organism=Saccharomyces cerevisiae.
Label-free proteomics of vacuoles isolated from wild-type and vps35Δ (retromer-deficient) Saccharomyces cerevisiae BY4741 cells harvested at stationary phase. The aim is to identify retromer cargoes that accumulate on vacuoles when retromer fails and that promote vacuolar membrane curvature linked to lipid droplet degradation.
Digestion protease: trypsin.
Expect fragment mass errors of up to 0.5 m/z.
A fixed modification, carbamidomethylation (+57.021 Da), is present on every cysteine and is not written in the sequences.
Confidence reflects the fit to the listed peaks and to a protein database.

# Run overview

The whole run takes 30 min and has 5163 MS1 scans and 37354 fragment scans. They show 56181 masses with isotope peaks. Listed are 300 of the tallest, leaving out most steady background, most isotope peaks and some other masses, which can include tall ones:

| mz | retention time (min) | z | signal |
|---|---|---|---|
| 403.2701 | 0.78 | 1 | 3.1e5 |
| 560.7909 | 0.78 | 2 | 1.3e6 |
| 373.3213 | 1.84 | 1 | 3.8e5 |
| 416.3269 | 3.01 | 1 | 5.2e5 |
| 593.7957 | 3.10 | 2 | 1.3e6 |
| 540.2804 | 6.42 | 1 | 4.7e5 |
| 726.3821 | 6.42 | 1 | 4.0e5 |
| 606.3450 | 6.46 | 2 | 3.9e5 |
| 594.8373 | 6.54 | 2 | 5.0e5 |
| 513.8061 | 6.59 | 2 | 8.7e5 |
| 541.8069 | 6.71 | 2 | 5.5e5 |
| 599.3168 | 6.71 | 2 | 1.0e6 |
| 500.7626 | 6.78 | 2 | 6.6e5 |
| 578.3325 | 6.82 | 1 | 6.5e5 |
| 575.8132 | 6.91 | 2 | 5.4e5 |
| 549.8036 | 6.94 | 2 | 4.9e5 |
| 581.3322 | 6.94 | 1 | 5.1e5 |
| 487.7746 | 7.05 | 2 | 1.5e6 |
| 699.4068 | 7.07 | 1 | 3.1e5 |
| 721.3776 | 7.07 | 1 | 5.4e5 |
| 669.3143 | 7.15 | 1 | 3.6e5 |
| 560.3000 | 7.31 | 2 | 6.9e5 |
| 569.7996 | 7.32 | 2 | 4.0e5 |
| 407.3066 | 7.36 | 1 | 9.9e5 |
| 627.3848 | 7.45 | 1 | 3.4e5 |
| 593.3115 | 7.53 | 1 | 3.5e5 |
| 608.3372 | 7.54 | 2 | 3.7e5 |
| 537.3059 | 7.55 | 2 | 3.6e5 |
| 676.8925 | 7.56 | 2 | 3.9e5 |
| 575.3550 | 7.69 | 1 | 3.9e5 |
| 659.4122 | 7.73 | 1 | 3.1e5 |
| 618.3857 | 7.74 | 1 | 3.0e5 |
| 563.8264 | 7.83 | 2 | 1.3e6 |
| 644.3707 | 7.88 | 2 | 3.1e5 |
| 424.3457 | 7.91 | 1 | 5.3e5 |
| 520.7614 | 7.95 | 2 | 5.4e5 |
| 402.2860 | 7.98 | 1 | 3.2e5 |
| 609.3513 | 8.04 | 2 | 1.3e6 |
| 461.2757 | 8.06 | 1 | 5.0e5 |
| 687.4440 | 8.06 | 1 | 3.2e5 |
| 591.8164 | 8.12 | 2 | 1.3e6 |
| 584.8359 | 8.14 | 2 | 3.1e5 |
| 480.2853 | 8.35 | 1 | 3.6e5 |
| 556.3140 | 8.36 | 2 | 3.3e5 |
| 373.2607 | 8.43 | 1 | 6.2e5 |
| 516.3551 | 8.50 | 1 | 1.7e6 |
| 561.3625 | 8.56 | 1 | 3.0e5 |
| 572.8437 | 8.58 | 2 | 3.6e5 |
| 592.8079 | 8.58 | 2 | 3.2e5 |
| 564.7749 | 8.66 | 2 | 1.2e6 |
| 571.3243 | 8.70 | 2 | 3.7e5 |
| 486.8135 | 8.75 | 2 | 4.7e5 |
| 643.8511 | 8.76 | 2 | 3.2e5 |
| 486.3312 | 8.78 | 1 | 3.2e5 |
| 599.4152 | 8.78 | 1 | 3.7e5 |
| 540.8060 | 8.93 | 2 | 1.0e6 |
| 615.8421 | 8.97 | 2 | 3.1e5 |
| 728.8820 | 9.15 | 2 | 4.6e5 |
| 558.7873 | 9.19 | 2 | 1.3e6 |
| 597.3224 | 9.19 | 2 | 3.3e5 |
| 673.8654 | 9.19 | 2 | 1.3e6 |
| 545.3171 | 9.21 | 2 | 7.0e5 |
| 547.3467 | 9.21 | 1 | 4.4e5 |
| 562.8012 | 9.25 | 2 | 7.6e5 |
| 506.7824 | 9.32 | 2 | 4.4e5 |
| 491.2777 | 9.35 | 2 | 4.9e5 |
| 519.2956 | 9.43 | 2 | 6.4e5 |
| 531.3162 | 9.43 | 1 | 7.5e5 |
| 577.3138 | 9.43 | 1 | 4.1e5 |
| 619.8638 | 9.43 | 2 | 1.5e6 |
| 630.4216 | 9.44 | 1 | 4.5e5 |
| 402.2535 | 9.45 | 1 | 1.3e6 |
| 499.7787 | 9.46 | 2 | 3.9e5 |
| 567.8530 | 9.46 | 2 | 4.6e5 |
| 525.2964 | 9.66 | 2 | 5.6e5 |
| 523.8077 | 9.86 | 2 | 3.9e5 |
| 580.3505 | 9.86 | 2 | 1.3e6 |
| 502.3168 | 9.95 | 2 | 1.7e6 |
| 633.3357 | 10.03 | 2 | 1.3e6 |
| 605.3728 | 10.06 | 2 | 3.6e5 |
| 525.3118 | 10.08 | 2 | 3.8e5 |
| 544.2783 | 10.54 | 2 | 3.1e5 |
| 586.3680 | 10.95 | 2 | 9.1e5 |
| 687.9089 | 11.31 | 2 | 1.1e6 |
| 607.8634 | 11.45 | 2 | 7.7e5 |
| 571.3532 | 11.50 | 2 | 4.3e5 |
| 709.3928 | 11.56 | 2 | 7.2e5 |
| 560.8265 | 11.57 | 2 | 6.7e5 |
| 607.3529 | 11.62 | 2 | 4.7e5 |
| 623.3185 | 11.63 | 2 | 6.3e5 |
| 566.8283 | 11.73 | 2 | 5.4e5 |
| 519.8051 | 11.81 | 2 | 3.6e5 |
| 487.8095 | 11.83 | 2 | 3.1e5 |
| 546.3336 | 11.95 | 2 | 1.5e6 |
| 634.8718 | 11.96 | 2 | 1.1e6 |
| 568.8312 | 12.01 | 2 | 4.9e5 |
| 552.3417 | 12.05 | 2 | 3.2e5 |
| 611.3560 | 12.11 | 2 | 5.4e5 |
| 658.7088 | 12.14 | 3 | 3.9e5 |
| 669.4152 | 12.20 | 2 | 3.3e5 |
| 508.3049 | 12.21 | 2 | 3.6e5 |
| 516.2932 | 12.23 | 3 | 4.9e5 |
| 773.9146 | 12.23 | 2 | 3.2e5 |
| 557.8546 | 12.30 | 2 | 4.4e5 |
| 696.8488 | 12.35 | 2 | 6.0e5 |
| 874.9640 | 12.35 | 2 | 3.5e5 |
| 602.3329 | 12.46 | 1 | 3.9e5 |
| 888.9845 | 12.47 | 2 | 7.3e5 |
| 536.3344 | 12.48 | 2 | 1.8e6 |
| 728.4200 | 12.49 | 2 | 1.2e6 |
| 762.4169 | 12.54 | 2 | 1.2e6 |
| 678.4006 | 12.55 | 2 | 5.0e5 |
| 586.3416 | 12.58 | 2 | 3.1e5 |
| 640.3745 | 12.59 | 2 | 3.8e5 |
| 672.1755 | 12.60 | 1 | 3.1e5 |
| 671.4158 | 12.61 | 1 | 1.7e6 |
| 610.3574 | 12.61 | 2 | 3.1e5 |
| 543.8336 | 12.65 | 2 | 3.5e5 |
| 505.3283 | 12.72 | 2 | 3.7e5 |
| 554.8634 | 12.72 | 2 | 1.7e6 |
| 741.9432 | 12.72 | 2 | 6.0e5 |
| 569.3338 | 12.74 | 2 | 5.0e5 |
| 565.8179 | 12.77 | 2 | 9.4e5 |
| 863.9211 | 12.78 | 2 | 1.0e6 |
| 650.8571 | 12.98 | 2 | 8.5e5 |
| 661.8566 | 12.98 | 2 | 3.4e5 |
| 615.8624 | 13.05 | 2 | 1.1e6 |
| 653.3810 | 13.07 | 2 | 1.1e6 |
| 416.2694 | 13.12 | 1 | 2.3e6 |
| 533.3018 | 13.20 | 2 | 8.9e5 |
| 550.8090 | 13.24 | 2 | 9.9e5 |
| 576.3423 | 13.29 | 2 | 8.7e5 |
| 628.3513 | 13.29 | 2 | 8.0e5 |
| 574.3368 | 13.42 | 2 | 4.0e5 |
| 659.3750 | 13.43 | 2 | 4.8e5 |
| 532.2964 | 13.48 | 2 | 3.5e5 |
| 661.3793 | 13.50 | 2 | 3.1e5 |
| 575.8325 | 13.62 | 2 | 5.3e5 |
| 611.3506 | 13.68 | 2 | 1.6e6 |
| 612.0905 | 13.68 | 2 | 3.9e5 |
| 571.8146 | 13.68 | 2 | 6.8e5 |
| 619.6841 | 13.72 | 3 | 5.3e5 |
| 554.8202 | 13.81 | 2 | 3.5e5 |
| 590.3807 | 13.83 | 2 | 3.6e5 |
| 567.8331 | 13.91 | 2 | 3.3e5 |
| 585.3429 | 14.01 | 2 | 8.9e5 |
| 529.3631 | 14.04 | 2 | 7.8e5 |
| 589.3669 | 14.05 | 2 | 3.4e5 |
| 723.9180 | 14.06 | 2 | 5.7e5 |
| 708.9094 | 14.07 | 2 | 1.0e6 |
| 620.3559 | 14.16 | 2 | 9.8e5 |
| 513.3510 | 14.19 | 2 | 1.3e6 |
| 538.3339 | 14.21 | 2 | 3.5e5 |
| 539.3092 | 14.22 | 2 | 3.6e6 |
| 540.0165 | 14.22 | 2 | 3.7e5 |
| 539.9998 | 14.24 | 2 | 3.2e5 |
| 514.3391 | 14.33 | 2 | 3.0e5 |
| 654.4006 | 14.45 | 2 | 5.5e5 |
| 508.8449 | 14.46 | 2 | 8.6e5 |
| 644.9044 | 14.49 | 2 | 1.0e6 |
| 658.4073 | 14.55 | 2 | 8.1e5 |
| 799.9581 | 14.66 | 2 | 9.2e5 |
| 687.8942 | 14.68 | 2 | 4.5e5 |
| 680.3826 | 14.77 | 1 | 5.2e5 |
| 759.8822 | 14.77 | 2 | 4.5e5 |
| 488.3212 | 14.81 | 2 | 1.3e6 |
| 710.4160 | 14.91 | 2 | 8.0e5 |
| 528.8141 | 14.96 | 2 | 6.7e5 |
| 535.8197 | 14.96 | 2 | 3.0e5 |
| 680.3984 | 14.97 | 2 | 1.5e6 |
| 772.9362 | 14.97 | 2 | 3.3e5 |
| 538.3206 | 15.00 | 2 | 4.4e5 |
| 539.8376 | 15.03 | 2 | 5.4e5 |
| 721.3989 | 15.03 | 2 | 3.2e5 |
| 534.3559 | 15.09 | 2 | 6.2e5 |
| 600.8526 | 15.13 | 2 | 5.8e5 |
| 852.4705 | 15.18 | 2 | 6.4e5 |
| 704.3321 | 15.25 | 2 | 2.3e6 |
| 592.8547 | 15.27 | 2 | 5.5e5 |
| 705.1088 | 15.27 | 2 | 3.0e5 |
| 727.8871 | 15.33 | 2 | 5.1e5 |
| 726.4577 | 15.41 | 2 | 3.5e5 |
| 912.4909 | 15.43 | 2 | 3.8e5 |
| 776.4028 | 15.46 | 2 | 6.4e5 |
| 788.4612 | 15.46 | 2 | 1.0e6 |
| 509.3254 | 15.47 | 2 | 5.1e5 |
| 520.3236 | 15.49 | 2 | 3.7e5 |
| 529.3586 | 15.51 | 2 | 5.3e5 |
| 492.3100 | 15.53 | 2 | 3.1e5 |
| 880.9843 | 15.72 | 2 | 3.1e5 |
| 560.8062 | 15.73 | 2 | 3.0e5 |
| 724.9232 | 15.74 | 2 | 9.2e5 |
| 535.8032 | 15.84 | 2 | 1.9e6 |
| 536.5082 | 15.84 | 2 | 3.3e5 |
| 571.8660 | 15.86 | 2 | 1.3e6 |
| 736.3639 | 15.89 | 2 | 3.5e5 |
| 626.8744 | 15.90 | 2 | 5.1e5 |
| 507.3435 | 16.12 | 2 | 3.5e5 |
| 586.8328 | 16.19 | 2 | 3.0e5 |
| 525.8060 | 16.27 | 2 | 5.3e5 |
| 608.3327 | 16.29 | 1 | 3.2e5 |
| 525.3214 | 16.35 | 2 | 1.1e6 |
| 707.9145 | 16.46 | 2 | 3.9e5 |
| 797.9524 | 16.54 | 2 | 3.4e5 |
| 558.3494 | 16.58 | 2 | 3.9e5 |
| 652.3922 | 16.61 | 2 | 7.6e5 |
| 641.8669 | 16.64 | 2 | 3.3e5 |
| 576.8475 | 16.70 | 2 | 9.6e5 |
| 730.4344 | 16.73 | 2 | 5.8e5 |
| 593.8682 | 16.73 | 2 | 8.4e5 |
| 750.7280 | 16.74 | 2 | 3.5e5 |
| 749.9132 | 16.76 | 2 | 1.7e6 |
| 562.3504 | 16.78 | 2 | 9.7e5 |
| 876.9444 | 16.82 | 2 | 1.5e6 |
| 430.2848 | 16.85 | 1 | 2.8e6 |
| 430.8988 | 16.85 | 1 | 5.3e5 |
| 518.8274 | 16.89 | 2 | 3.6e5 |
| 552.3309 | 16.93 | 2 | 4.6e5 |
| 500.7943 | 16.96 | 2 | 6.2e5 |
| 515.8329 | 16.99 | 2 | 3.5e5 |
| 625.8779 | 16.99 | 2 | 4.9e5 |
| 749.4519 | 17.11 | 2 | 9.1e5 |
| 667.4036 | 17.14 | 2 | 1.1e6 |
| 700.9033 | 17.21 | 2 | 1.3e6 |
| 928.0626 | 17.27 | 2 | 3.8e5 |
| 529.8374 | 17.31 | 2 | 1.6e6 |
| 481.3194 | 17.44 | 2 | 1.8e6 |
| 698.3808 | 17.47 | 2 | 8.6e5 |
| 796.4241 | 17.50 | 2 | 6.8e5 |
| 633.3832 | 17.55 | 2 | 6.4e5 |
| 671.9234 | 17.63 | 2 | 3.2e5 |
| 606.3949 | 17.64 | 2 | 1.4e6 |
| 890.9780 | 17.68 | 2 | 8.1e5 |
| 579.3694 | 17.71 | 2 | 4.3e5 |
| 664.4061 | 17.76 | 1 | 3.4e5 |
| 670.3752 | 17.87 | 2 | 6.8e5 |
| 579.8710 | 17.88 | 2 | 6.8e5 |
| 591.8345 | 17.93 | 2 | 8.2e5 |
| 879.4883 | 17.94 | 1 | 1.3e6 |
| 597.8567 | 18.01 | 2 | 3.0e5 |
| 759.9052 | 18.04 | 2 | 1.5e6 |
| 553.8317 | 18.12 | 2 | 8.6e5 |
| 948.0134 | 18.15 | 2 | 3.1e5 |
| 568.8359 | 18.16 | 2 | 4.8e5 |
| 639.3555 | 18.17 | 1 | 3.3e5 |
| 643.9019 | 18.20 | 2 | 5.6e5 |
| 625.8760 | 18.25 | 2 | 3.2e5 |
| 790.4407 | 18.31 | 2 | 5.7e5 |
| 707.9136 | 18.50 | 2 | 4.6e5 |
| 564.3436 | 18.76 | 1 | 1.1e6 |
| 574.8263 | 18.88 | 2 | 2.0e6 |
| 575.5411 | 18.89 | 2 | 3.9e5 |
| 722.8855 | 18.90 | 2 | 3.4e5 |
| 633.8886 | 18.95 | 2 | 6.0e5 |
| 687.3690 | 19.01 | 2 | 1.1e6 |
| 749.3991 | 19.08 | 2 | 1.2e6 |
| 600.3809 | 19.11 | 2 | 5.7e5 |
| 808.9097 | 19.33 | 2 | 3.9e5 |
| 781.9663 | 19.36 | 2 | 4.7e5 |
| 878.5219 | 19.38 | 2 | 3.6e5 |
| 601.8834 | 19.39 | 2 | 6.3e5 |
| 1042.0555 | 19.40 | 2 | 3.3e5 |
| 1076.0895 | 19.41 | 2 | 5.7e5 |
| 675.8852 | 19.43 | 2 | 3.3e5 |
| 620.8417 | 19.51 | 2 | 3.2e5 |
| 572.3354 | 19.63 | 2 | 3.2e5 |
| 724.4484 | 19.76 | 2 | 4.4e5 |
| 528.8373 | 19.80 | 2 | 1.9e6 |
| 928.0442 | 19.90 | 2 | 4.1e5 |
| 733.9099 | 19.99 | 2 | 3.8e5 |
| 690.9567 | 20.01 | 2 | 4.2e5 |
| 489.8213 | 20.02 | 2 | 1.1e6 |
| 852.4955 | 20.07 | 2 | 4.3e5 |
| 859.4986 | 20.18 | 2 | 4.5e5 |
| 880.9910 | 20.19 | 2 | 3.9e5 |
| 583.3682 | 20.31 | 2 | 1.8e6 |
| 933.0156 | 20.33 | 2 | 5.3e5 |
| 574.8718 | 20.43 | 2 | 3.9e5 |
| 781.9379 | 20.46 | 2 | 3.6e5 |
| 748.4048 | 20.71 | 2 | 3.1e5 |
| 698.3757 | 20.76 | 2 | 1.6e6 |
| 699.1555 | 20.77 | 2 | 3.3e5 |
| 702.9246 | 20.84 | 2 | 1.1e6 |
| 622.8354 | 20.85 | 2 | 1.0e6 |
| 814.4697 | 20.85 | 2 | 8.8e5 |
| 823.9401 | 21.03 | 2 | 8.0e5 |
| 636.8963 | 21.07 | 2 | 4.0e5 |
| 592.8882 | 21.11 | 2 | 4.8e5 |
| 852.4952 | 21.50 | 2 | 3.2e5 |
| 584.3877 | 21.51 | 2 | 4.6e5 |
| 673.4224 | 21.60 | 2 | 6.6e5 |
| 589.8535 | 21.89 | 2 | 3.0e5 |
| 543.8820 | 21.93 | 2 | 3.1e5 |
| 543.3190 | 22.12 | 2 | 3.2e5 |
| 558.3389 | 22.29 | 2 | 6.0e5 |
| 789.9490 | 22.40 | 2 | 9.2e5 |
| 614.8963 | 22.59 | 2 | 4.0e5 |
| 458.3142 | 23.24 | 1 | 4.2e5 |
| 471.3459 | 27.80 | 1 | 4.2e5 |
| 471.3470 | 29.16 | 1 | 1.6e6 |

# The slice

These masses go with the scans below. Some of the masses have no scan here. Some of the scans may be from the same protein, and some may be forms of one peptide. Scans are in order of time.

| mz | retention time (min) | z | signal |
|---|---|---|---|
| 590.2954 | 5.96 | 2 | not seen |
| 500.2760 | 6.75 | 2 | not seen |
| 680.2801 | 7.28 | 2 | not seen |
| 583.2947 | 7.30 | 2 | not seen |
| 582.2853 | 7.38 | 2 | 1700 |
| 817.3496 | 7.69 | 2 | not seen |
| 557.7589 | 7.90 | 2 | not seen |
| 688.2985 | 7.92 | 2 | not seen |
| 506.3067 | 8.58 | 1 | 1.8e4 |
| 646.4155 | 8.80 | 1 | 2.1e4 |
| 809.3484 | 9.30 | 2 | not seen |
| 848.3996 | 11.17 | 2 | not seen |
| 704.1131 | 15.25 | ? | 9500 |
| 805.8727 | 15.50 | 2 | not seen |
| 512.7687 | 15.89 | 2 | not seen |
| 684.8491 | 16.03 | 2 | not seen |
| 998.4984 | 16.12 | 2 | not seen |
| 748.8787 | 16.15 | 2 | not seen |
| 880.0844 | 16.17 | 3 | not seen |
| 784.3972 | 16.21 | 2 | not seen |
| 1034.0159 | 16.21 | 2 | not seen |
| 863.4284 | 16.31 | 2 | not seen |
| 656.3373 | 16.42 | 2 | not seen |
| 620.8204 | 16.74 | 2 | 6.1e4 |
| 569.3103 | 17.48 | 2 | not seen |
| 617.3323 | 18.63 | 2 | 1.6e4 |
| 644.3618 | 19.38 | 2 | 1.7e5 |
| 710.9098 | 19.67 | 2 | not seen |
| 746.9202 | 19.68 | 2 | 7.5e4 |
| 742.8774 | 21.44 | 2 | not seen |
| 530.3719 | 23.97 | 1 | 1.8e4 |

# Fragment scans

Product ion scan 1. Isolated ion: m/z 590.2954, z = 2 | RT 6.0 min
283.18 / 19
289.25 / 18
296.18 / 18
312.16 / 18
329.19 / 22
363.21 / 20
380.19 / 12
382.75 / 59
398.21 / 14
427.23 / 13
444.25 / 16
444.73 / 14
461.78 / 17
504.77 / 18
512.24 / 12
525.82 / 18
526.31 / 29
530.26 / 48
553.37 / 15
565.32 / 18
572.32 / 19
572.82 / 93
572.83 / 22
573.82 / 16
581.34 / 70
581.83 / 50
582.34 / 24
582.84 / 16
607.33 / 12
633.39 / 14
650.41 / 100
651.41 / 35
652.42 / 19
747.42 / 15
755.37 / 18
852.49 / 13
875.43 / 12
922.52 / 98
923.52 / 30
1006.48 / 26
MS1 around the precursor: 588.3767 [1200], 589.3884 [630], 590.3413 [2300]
Interpretation: EQASNPQHIR
Confidence in the match: 0.99
Not ruled out: nothing close
Fragment assignments:
ion	m/z
b3-NH3	312.16
b3	329.19
y6++	382.75
b4-H2O	398.21
y8++	461.78
b5-H2O	512.24
y9++	525.82
b5	530.26
y4	553.37
p-H2O++	581.34
y5-NH3	633.39
y5	650.41
y5 isotope	651.41
y6-NH3	747.42
b7	755.37
b8-NH3	875.43
y8	922.52
y8 isotope	923.52

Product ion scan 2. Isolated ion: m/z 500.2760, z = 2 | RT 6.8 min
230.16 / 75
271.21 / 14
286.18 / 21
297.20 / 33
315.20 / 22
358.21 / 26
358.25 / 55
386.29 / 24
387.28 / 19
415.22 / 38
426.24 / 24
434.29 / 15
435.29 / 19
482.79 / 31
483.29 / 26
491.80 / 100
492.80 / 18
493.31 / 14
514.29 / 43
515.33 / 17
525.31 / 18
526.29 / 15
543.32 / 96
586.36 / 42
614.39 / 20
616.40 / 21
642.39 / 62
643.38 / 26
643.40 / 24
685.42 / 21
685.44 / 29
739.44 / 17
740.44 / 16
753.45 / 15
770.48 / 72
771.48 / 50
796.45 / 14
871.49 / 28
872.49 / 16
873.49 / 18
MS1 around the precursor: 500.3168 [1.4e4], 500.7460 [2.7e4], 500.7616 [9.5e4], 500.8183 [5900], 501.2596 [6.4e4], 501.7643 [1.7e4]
Interpretation: KGEVEVKPN
Confidence in the match: 0.99
Not ruled out: nothing close
Fragment assignments:
ion	m/z
y2	230.16
b3-H2O	297.20
b3	315.20
y3	358.25
b8++	434.29
b5-H2O	525.31
b5	543.32
y5	586.36
a6	614.39
b6	642.39
b6 isotope	643.38
y6	685.44
b7-NH3	753.45
b7	770.48
y7-H2O	796.45
y8	871.49
y8 isotope	872.49

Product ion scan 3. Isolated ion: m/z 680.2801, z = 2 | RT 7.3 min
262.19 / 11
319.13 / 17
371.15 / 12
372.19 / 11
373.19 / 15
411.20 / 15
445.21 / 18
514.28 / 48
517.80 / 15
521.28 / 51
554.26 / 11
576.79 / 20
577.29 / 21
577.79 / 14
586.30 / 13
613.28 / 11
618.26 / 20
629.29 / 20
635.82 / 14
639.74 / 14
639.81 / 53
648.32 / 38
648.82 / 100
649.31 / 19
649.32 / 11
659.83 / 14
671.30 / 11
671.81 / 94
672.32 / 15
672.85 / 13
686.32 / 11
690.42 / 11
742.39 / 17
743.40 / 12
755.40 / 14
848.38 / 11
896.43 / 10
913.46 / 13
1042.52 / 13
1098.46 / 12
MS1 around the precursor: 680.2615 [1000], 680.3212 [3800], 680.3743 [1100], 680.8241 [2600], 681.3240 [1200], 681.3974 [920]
Interpretation: [+42.0106]-M[+15.9949]EQNGLDHDSR
Confidence in the match: 0.99
Not ruled out: nothing close
Fragment assignments:
ion	m/z
y2	262.19
b2	319.13
y4	514.28
y9++	521.28
b5	618.26
y5	629.29
p-H2O++	671.30
y6	742.39
y8-NH3	896.43
y8	913.46
b9	1098.46

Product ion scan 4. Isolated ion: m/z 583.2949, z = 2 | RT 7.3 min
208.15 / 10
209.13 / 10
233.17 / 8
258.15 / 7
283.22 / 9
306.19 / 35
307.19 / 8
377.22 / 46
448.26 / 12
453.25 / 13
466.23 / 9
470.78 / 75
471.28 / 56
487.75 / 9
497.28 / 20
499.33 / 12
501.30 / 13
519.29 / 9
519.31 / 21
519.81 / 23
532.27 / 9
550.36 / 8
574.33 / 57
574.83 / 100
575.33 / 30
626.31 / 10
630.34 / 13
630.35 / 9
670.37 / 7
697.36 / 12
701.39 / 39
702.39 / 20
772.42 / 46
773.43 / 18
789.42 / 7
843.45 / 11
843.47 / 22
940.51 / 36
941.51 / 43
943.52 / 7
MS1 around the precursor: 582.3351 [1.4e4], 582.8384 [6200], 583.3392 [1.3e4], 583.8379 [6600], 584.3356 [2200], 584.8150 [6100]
Interpretation: QPPAAAEGEAPK
Confidence in the match: 0.99
Not ruled out: nothing close
Fragment assignments:
ion	m/z
b2-H2O	208.15
b2-NH3	209.13
b3-NH3	306.19
b4-NH3	377.22
b5-NH3	448.26
y10++	470.78
y5	501.30
b6-NH3 or y11++	519.29
p-H2O++	574.33
y6	630.34
y7	701.39
y7 isotope	702.39
y8	772.42
y8 isotope	773.43
y9	843.47
y10	940.51

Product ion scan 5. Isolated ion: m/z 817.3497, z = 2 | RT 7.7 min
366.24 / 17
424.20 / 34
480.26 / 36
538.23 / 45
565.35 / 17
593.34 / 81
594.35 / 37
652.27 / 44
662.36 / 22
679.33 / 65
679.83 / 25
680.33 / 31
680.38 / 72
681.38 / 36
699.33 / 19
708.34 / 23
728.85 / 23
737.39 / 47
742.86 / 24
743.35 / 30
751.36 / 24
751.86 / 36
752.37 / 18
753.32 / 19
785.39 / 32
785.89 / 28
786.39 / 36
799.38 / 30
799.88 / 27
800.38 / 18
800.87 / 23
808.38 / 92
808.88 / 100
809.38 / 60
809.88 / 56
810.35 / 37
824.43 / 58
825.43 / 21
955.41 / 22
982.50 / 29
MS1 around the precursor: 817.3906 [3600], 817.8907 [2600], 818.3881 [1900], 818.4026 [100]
Interpretation: HQVDLSGSGTNNM[+15.9949]GSN
Confidence in the match: 0.99
Not ruled out: nothing close
Fragment assignments:
ion	m/z
y4	424.20
b4	480.26
y5	538.23
a5	565.35
b5	593.34
b5 isotope	594.35
y6	652.27
b6-H2O	662.36
b13++	679.33
b6	680.38
b6 isotope	681.38
b7	737.39
b15++	751.36
y7	753.32
p-H2O++	808.38
y8	810.35
b8	824.43
b8 isotope	825.43
b10	982.50

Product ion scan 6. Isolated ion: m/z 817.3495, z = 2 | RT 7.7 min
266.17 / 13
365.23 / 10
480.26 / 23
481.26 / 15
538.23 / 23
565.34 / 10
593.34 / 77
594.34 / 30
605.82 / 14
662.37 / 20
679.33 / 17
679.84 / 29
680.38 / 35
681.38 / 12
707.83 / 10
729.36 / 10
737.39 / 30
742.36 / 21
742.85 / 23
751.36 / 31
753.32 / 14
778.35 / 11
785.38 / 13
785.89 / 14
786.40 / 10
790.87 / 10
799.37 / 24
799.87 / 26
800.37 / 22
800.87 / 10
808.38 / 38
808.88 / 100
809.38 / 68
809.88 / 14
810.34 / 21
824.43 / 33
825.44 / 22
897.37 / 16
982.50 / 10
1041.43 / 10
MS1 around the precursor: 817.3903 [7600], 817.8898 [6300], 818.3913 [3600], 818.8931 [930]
The same precursor as scan 5 and at about the same time. Shared peaks include scan 5's b7, b8, b10, b13++, b15++, y5, y7 and y8.
Interpretation: HQVDLSGSGTNNM[+15.9949]GSN
Confidence in the match: 0.99
Not ruled out: nothing close
Fragment assignments:
ion	m/z
b2	266.17
b3	365.23
b4	480.26
y5	538.23
a5	565.34
b5	593.34
b5 isotope	594.34
b12++	605.82
b6-H2O	662.37
b13++	679.33
b6	680.38
b6 isotope	681.38
b14++	707.83
b7	737.39
b15++	751.36
y7	753.32
p-H2O++	808.38
y8	810.34
b8	824.43
b8 isotope	825.44
y9	897.37
b10	982.50
y11	1041.43

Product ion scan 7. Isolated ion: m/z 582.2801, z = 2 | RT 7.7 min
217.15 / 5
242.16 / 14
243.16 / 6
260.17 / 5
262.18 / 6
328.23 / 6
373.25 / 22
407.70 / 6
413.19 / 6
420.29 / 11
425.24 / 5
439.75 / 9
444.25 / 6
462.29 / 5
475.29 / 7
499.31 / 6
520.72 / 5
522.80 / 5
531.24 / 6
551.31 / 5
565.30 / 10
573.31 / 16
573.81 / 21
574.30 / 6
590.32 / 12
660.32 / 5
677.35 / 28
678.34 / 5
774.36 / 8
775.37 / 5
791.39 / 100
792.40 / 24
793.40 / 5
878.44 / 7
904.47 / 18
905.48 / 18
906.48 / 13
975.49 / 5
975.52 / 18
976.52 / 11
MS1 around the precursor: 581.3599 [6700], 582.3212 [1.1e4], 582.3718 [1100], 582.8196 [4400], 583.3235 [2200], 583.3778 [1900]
Interpretation: TSALNSDNVDK
Confidence in the match: 0.99
Not ruled out: nothing close
Fragment assignments:
ion	m/z
b3-H2O	242.16
b3	260.17
y2	262.18
b4	373.25
y4	475.29
y10-H2O++	522.80
y5	590.32
y6-NH3	660.32
y6	677.35
y6 isotope	678.34
y7-NH3	774.36
y7	791.39
y7 isotope	792.40
y8	904.47
y9	975.52
y9 isotope	976.52

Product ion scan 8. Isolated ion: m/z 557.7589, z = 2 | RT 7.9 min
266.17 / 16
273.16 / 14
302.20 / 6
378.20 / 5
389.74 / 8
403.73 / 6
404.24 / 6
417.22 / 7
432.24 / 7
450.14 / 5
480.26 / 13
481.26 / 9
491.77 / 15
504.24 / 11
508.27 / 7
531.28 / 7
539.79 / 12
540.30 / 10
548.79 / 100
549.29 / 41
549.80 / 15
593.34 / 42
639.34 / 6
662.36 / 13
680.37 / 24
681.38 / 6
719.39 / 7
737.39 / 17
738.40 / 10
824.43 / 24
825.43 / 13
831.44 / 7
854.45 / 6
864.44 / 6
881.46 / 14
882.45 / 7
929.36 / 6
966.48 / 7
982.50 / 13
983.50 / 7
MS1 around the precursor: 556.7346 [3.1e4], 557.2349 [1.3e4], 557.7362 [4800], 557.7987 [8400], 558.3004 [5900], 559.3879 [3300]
Compared with scan 6, the neutral mass is about 519.18 Da lighter. Shared peaks include that scan's b2, b4, b5, b6, b7, b8 and b10. Shifted by that mass, divided by the ion's charge: scan 6's b15++ to 491.77 (b10++ here), y9 to 378.20 (y4 here).
Interpretation: HQVDLSGSGTN
Confidence in the match: 0.99
Not ruled out: nothing close
Fragment assignments:
ion	m/z
b2	266.17
y3-H2O	273.16
y4	378.20
y5-H2O	417.22
b4	480.26
b10++	491.77
y6-H2O	504.24
p-H2O++	548.79
b5	593.34
b6-H2O	662.36
b6	680.37
b6 isotope	681.38
b7-H2O	719.39
b7	737.39
b7 isotope	738.40
b8	824.43
b8 isotope	825.43
y9-H2O	831.44
b9-NH3	864.44
b9	881.46
b9 isotope	882.45
b10	982.50
b10 isotope	983.50

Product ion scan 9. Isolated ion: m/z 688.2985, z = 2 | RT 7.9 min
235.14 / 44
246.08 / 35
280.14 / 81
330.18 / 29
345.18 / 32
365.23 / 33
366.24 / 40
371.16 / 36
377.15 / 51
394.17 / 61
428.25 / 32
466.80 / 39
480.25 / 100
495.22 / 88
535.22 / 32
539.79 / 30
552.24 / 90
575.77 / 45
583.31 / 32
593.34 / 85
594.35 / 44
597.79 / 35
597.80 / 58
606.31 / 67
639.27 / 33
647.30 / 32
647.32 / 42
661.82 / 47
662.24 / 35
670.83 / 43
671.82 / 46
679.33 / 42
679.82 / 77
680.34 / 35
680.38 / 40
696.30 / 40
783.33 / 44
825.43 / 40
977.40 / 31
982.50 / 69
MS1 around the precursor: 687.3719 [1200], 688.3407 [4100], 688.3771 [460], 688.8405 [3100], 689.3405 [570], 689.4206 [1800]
Compared with scan 6, the neutral mass is about 258.10 Da lighter. The peaks in common include that scan's b3, b4, b5 and b10. Shifted by that mass: scan 6's y5 to 280.14 (y2 here), y7 to 495.22 (y4 here), y8 to 552.24 (y5 here), y9 to 639.27 (y6 here), y11 to 783.33 (y8 here).
Interpretation: HQVDLSGSGTNNM[+15.9949]
Confidence in the match: 0.99
Not ruled out: nothing close
Fragment assignments:
ion	m/z
y2	280.14
b3	365.23
y3	394.17
b4	480.25
y4	495.22
y5	552.24
b5	593.34
b5 isotope	594.35
y6	639.27
p-H2O++	679.33
y7	696.30
y8	783.33
b10	982.50

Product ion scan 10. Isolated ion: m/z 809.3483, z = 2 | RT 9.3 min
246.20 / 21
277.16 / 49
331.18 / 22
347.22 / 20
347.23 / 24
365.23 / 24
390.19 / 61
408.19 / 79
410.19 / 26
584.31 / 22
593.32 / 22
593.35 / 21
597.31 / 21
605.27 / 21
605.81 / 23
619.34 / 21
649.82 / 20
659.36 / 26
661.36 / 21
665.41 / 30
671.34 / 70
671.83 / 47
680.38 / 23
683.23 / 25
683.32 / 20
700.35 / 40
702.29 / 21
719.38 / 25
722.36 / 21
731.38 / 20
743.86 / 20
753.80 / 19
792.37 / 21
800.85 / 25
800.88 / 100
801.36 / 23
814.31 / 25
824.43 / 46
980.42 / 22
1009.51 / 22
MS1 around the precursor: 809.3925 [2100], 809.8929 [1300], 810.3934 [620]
Compared with scan 6, this peptide measures about 16.00 Da lighter. The peaks in common include scan 6's b3, b5, b6, b8 and b12++. Shifted by that mass, divided by the ion's charge: that scan's b13++ to 671.34.
Interpretation: HQVDLSGSGTNNMGSN
Confidence in the match: 0.85
Not ruled out: another sequence or form 0.15
Fragment assignments:
ion	m/z
y3	277.16
b3-H2O	347.23
b3	365.23
y4-H2O	390.19
y4	408.19
b5	593.32
b12++	605.81
y6-NH3	619.34
b13++	671.34
b6	680.38
b7-H2O	719.38
b8	824.43

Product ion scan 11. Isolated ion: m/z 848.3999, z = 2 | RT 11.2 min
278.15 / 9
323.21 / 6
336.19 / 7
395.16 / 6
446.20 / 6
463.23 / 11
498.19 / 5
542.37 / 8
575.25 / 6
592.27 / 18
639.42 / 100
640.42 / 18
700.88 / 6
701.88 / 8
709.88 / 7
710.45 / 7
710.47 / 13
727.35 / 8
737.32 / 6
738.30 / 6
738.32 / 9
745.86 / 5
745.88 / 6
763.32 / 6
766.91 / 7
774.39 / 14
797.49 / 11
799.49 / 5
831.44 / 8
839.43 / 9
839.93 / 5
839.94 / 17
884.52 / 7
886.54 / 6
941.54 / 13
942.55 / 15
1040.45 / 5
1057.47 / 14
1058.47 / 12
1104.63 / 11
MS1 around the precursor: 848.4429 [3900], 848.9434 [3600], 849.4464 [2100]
Interpretation: YNGQEYGSSAPPQLGK
Confidence in the match: 0.99
Not ruled out: nothing close
Fragment assignments:
ion	m/z
b2	278.15
b4-NH3	446.20
b4	463.23
y5	542.37
b5-NH3	575.25
b5	592.27
y6	639.42
y6 isotope	640.42
y14-H2O++	700.88
y14++	709.88
y7	710.47
a6	727.35
b6-H2O	737.32
b6-NH3	738.32
y15++	766.91
y8	797.49
p-H2O++	839.43
y9	884.52
y10	941.54
b10-NH3	1040.45
b10	1057.47
y11	1104.63

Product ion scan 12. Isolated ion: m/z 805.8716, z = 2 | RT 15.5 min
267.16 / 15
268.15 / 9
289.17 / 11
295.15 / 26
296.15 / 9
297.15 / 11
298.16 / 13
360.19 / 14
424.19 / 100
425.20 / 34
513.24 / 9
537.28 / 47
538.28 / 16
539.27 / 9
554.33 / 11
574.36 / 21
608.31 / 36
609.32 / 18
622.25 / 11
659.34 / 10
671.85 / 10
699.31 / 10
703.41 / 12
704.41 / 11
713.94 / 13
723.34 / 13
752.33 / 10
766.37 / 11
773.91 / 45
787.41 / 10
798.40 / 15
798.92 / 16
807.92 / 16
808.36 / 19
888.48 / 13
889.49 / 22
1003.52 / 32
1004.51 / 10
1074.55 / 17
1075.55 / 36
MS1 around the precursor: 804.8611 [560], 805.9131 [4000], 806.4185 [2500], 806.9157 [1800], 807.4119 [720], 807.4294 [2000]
Interpretation: M[+15.9949]FEIADANEENALK
Confidence in the match: 0.99
Not ruled out: nothing close
Fragment assignments:
ion	m/z
a2	267.16
b2	295.15
b3	424.19
b3 isotope	425.20
b4	537.28
b4 isotope	538.28
y5	574.36
b5	608.31
b5 isotope	609.32
y6	703.41
b6	723.34
a7	766.37
y8	888.48
y9	1003.52
y9 isotope	1004.51
y10	1074.55

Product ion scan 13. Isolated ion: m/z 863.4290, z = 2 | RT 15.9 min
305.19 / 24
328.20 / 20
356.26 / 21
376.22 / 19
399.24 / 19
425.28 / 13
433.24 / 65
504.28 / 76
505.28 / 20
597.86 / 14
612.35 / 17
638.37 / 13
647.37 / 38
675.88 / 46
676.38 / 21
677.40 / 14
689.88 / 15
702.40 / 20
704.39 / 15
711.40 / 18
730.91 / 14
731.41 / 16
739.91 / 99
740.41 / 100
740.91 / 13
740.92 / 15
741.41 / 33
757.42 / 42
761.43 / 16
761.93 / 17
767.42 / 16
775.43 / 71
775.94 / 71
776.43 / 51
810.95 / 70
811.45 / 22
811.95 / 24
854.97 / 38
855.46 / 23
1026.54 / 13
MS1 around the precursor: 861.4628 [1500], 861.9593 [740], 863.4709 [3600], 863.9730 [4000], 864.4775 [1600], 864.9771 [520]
Interpretation: EILSGFHNAGPVAGAGAAS
Confidence in the match: 0.99
Not ruled out: nothing close
Fragment assignments:
ion	m/z
y4	305.19
a3	328.20
b3	356.26
y5	376.22
b4-H2O	425.28
y6	433.24
y7	504.28
y7 isotope	505.28
b6	647.37
b14++	675.88
b15++	711.40
b16++	739.91
y10	757.42
b17++	775.43
b18++	810.95
b10	1026.54

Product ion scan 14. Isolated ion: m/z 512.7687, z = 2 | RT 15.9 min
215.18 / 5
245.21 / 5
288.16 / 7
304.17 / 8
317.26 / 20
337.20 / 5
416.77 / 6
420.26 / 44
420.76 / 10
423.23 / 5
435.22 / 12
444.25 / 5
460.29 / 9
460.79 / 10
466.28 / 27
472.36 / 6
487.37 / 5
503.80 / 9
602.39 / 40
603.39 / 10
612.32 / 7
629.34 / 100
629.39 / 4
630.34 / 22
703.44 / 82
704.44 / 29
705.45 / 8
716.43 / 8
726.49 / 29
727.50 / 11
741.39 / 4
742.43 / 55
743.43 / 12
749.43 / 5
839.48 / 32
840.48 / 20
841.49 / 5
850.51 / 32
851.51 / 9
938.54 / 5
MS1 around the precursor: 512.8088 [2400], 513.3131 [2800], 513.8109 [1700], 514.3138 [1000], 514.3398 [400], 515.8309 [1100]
Interpretation: SSFTDAVLGK
Confidence in the match: 0.99
Not ruled out: nothing close
Fragment assignments:
ion	m/z
b3-H2O	304.17
y3	317.26
y8-H2O++	416.77
b4	423.23
y9-H2O++	460.29
y5	487.37
p-H2O++	503.80
y6	602.39
y6 isotope	603.39
y7	703.44
y7 isotope	704.44
y8	850.51
y8 isotope	851.51

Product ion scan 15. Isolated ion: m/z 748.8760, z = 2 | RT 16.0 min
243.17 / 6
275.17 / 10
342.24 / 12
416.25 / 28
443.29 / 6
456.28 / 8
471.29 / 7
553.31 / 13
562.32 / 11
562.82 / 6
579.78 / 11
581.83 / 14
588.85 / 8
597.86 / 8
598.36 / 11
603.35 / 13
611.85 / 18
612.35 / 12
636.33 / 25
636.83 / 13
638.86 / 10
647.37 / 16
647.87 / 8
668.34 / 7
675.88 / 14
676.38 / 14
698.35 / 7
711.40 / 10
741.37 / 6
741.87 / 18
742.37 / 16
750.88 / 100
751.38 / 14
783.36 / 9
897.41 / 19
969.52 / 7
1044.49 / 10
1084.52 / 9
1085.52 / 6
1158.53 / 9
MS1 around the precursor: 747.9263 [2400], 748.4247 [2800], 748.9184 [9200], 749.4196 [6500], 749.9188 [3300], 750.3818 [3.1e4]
Relative to scan 13, the neutral mass is about 229.11 Da lighter. Recurring here: scan 13's b6 and b15++. Moved by the same mass: that scan's y7 to 275.17 (y4 here).
Interpretation: EILSGFHNAGPVAGAG
Confidence in the match: 0.99
Not ruled out: nothing close
Fragment assignments:
ion	m/z
b2	243.17
y4	275.17
b4	443.29
y6	471.29
b11++ or y13-H2O++	562.32
b12++	611.85
b6	647.37
b15++	711.40
b9	969.52

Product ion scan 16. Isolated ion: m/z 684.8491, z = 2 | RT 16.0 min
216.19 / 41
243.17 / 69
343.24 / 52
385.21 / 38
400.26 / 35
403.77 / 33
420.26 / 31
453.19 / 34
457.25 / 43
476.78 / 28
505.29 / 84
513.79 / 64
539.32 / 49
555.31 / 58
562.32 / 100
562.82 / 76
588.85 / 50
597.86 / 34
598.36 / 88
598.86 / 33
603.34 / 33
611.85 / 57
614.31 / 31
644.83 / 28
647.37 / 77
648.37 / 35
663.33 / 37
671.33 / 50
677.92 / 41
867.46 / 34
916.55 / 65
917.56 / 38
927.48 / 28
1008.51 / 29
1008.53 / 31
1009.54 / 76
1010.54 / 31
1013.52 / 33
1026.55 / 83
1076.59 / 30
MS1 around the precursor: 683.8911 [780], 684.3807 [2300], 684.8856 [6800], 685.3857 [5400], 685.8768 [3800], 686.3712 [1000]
Relative to scan 15, this peptide measures about 128.05 Da lighter. The peaks in common include that scan's b2 and b6. Moved by the same mass: that scan's y6 to 343.24 (y4 here).
Interpretation: EILSGFHNAGPVAG
Confidence in the match: 0.99
Not ruled out: nothing close
Fragment assignments:
ion	m/z
b2	243.17
y4	343.24
y5	400.26
b6	647.37
b6 isotope	648.37
b10-H2O	1008.53
y11	1013.52
b10	1026.55

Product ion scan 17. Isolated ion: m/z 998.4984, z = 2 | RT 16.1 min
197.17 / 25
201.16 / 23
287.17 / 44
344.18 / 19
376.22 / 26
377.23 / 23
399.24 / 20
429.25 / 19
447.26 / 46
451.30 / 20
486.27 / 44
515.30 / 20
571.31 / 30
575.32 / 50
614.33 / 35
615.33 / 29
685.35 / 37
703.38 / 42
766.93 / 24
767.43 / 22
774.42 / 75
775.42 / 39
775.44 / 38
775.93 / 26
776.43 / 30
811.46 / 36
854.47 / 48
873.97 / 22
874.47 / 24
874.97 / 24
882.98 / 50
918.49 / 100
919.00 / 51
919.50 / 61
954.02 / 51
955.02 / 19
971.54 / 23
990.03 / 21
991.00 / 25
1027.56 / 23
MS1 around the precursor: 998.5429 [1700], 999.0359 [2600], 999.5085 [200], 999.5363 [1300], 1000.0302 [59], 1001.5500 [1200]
Relative to scan 13, this peptide measures about 270.14 Da heavier. Moved by the same mass: that scan's y4 to 575.32 (y8 here), y6 to 703.38 (y10 here), y7 to 774.42 (y11 here), y10 to 1027.56 (y14 here).
Interpretation: EILSGFHNAGPVAGAGAASGAAA
Confidence in the match: 0.90
Not ruled out: nothing close
Fragment assignments:
ion	m/z
y5	376.22
y6-H2O	429.25
y6	447.26
y8	575.32
y10	703.38
y11	774.42
y11 isotope	775.42
b19++	854.47
b20++	882.98
b21++	918.49
b22++	954.02
y14	1027.56

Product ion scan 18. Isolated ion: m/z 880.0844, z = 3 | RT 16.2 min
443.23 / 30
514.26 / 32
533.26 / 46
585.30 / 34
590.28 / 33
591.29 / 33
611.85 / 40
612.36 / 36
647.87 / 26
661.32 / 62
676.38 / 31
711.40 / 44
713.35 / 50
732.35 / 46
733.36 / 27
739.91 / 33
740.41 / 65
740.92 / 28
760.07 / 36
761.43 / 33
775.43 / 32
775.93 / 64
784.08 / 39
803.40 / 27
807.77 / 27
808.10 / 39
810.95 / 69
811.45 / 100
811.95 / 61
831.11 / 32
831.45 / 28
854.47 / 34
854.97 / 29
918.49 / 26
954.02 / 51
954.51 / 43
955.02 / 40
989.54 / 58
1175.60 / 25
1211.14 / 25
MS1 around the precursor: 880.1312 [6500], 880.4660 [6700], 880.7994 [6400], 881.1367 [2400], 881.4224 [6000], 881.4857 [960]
Relative to scan 17, this peptide measures about 642.25 Da heavier. Recurring here: that scan's b19++, b21++ and b22++.
Interpretation: EILSGFHNAGPVAGAGAASGAAAAGGDAAAE
Confidence in the match: 0.90
Not ruled out: nothing close
Fragment assignments:
ion	m/z
b4	443.23
y6	533.26
y7	590.28
b12++	611.85
y8	661.32
b15++	711.40
y9	732.35
y9 isotope	733.36
b16++	739.91
b17++	775.43
y10	803.40
b18++	810.95
b19++	854.47
b21++	918.49
b22++	954.02
b23++	989.54

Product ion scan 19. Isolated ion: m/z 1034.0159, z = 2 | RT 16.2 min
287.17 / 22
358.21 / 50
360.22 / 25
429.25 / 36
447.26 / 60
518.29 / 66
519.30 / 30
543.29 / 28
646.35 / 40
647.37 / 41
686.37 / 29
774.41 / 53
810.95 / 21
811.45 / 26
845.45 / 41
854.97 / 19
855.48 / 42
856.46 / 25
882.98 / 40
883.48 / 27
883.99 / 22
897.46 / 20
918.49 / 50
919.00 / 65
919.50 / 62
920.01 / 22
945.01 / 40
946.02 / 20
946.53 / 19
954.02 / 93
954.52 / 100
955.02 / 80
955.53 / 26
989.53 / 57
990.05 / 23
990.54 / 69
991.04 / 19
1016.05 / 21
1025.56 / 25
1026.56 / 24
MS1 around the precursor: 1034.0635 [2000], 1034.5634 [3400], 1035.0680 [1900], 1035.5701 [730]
Relative to scan 17, this peptide measures about 71.04 Da heavier. Recurring here: scan 17's b20++, b21++ and b22++. Shifted by that mass: scan 17's y5 to 447.26 (y6 here), y6 to 518.29 (y7 here), y8 to 646.35 (y9 here), y10 to 774.41 (y11 here), y11 to 845.45 (y12 here).
Interpretation: EILSGFHNAGPVAGAGAASGAAAA
Confidence in the match: 0.99
Not ruled out: nothing close
Fragment assignments:
ion	m/z
y5	360.22
y6	447.26
y7	518.29
y7 isotope	519.30
y9	646.35
b6	647.37
y11	774.41
b18++	810.95
y12	845.45
b20++	882.98
b21++	918.49
b22++	954.02
b23++	989.53
b10	1026.56

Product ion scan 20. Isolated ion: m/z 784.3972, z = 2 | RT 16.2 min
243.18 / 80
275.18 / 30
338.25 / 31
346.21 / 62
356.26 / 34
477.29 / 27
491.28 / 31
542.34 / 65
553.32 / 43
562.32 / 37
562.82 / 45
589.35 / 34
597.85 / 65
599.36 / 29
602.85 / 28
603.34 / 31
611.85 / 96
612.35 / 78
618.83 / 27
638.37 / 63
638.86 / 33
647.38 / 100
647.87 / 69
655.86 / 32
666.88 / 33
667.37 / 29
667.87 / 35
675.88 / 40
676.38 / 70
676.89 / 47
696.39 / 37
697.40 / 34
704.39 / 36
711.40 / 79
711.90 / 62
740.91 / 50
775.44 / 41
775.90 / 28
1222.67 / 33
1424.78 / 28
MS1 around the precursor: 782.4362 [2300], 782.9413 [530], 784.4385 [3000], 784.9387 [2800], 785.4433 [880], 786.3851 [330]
Relative to scan 15, the neutral mass is about 71.04 Da heavier. Shared peaks include scan 15's b2, b6 and b12++. Shifted by that mass: that scan's y4 to 346.21 (y5 here), y6 to 542.34 (y7 here).
Interpretation: EILSGFHNAGPVAGAGA
Confidence in the match: 0.99
Not ruled out: nothing close
Fragment assignments:
ion	m/z
b2	243.18
y4	275.18
b3-H2O	338.25
y5	346.21
b3	356.26
y7	542.34
b11++	562.32
y8	599.36
b12-H2O++	602.85
b12++	611.85
b6	647.38
b14++	675.88
p-H2O++	775.44
b12	1222.67

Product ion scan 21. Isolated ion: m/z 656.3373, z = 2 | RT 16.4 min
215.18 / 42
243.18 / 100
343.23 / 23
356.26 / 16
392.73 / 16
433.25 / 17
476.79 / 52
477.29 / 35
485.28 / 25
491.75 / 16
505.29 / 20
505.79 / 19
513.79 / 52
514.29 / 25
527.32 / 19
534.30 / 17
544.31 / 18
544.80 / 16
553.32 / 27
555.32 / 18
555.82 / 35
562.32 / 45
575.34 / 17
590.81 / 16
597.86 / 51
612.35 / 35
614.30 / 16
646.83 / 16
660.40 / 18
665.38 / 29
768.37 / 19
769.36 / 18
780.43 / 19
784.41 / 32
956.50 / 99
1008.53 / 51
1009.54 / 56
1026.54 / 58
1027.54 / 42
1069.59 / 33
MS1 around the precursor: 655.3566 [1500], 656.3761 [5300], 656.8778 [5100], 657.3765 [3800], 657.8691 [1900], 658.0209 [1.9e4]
Against scan 16, the neutral mass is about 57.02 Da lighter. The peaks in common include that scan's b2 and b10. Shifted by that mass: scan 16's y5 to 343.23 (y4 here), y11 to 956.50 (y10 here).
Interpretation: EILSGFHNAGPVA
Confidence in the match: 0.99
Not ruled out: nothing close
Fragment assignments:
ion	m/z
a2	215.18
b2	243.18
y4	343.23
b3	356.26
b7++	392.73
b9++	485.28
b10++	513.79
b11++	562.32
y7	665.38
b7	784.41
y10	956.50
b10-H2O	1008.53
b10-NH3	1009.54
b10	1026.54
b10 isotope	1027.54
y11	1069.59

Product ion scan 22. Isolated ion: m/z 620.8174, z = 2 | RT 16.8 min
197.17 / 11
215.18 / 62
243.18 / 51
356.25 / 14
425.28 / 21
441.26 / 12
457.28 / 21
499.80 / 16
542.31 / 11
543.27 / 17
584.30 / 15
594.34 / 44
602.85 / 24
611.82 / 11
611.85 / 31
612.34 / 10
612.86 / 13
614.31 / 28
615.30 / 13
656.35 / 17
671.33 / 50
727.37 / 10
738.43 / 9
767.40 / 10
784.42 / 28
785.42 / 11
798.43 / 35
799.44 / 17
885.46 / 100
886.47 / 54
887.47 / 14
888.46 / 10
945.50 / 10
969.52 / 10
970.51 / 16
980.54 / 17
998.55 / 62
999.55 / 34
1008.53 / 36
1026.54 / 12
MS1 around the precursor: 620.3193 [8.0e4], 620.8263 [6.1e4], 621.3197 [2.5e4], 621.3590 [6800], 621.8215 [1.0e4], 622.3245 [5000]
Compared with scan 21, this peptide measures about 71.04 Da lighter. Recurring here: that scan's b2, b3, b7 and b10. Shifted by that mass: scan 21's y7 to 594.34 (y6 here), y10 to 885.46 (y9 here), y11 to 998.55 (y10 here).
Interpretation: EILSGFHNAGPV
Confidence in the match: 0.99
Not ruled out: nothing close
Fragment assignments:
ion	m/z
y2-H2O	197.17
y2 or a2	215.18
b2	243.18
b3	356.25
b4-H2O	425.28
y5	457.28
y10++	499.80
y6	594.34
p-H2O++	611.85
b7	784.42
b7 isotope	785.42
y8	798.43
y8 isotope	799.44
y9	885.46
y9 isotope	886.47
b9	969.52
y10-H2O	980.54
y10	998.55
y10 isotope	999.55
b10-H2O	1008.53
b10	1026.54

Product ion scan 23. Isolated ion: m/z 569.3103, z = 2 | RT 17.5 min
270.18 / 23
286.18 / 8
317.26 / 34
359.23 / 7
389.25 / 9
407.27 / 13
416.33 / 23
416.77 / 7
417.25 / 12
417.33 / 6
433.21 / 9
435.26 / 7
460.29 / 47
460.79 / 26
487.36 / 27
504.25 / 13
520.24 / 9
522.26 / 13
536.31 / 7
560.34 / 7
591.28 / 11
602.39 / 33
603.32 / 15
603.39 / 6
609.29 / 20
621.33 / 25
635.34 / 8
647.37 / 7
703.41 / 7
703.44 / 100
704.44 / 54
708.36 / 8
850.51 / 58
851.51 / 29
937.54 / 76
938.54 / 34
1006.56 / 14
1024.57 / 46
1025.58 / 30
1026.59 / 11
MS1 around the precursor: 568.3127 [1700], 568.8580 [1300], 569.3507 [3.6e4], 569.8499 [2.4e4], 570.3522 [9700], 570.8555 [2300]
Against scan 14, the neutral mass is about 113.08 Da heavier. Shared peaks include scan 14's y3, y5, y6, y7 and y8. Shifted by that mass: scan 14's b4 to 536.31 (b5 here).
Interpretation: LSSFTDAVLGK
Confidence in the match: 0.99
Not ruled out: nothing close
Fragment assignments:
ion	m/z
b3-H2O	270.18
y3	317.26
a4	407.27
y4	416.33
y8-H2O++	416.77
b4	435.26
y9-H2O++	460.29
y5	487.36
b5	536.31
p-H2O++	560.34
y6	602.39
y6 isotope	603.32
y7	703.44
y7 isotope	704.44
y8	850.51
y8 isotope	851.51
y9	937.54
y9 isotope	938.54
y10-H2O	1006.56
y10	1024.57
y10 isotope	1025.58

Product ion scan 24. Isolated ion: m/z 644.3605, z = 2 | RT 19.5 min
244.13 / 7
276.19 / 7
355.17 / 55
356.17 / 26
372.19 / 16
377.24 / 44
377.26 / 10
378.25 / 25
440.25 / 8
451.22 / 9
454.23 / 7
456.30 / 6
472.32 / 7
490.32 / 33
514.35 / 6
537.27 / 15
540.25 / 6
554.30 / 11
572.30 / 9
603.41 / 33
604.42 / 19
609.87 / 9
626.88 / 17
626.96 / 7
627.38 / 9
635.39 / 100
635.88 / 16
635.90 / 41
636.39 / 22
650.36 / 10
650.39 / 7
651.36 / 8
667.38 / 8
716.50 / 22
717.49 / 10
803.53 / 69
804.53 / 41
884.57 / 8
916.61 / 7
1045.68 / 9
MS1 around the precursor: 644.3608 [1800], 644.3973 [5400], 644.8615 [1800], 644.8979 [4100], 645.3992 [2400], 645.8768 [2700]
Interpretation: QDQLSLLLTEK
Confidence in the match: 0.99
Not ruled out: nothing close
Fragment assignments:
ion	m/z
b2	244.13
y2	276.19
b3-NH3	355.17
b3	372.19
y3	377.24
y4-H2O	472.32
y4	490.32
b5-H2O	554.30
b5	572.30
y5	603.41
p-H2O++	635.39
b6-H2O	667.38
y6	716.50
y6 isotope	717.49
y7	803.53
y7 isotope	804.53
y8	916.61

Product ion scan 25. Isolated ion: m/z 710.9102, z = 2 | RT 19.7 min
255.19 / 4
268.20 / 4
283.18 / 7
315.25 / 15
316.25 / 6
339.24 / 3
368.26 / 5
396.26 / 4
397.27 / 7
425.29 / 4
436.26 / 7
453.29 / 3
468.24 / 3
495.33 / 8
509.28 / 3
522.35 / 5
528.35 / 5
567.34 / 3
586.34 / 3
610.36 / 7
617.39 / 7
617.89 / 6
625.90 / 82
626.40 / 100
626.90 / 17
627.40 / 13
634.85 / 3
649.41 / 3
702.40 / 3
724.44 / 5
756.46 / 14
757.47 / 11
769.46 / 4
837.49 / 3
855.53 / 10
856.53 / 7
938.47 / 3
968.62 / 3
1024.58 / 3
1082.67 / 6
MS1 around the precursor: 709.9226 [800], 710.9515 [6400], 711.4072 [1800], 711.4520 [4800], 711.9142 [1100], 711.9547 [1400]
Interpretation: not identified

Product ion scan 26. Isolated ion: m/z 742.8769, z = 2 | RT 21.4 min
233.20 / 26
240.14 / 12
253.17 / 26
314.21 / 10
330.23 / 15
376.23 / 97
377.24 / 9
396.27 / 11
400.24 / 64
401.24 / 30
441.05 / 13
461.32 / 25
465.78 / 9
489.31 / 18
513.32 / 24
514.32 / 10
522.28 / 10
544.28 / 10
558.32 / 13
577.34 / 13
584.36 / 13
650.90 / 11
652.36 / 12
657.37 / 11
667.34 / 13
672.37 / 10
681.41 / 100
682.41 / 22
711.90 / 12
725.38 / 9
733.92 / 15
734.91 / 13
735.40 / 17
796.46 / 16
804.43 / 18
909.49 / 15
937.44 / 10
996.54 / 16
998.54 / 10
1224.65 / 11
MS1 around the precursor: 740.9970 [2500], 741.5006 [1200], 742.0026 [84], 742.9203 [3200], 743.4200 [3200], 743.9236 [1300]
Interpretation: FLDISNNPAIFPH
Confidence in the match: 0.99
Not ruled out: nothing close
Fragment assignments:
ion	m/z
a2	233.20
y2	253.17
b3	376.23
b3 isotope	377.24
y3	400.24
a4	461.32
b4	489.31
y4	513.32
y4 isotope	514.32
b5-H2O	558.32
y5	584.36
b6-H2O	672.37
y6	681.41
y6 isotope	682.41
p-H2O++	733.92
b7	804.43
y8	909.49
y9	996.54
y11	1224.65

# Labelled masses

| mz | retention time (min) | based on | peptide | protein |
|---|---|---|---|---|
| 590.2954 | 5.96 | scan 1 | EQASNPQHIR | KAP120 |
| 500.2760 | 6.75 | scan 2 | KGEVEVKPN | MHP1 |
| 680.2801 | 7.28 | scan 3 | [+42.0106]-M[+15.9949]EQNGLDHDSR | VPS8 |
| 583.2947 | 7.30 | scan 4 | QPPAAAEGEAPK | BMH1 |
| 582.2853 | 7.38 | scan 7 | TSALNSDNVDK | YPT32 |
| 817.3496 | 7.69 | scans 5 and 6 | HQVDLSGSGTNNM[+15.9949]GSN | YPT32 |
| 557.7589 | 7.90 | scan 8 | HQVDLSGSGTN | YPT32 |
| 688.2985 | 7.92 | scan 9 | HQVDLSGSGTNNM[+15.9949] | YPT32 |
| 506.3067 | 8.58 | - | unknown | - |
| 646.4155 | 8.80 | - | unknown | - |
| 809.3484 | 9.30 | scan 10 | HQVDLSGSGTNNMGSN | YPT32 |
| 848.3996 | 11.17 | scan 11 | YNGQEYGSSAPPQLGK | OM45 |
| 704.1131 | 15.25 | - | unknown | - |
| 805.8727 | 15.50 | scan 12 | M[+15.9949]FEIADANEENALK | TOP2 |
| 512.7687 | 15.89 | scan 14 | SSFTDAVLGK | MHP1 |
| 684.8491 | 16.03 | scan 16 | EILSGFHNAGPVAG | RPP1B |
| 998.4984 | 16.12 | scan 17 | EILSGFHNAGPVAGAGAASGAAA | RPP1B |
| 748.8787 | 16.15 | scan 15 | EILSGFHNAGPVAGAG | RPP1B |
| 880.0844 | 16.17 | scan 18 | EILSGFHNAGPVAGAGAASGAAAAGGDAAAE | RPP1B |
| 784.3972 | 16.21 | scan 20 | EILSGFHNAGPVAGAGA | RPP1B |
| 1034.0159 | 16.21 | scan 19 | EILSGFHNAGPVAGAGAASGAAAA | RPP1B |
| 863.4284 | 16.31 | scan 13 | EILSGFHNAGPVAGAGAAS | RPP1B |
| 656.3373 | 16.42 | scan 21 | EILSGFHNAGPVA | RPP1B |
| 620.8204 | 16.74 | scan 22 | EILSGFHNAGPV | RPP1B |
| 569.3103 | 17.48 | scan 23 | LSSFTDAVLGK | MHP1 |
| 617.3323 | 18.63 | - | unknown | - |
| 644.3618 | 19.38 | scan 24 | QDQLSLLLTEK | MHP1 |
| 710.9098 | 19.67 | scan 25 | unknown | - |
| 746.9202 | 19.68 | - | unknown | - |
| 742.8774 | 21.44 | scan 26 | FLDISNNPAIFPH | MHP1 |
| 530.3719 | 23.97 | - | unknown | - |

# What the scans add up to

- Scans 2, 14, 23, 24 and 26: 5 peptides of MAP-homologous protein 1 (MHP1, P43638). These scans cover residues 471-479, 874-884, 932-944 and 1064-1074 of its 1398 residues.
- Scans 5, 6, 7, 8, 9 and 10: 4 peptides of GTP-binding protein YPT32/YPT11 (YPT32, P51996). These scans cover residues 155-165 and 181-196 of its 222 residues.
- Scans 13, 15, 16, 17, 18, 19, 20, 21 and 22: 9 peptides of Large ribosomal subunit protein P1B (RPP1B, P10622). These scans cover residues 55-85 of its 106 residues.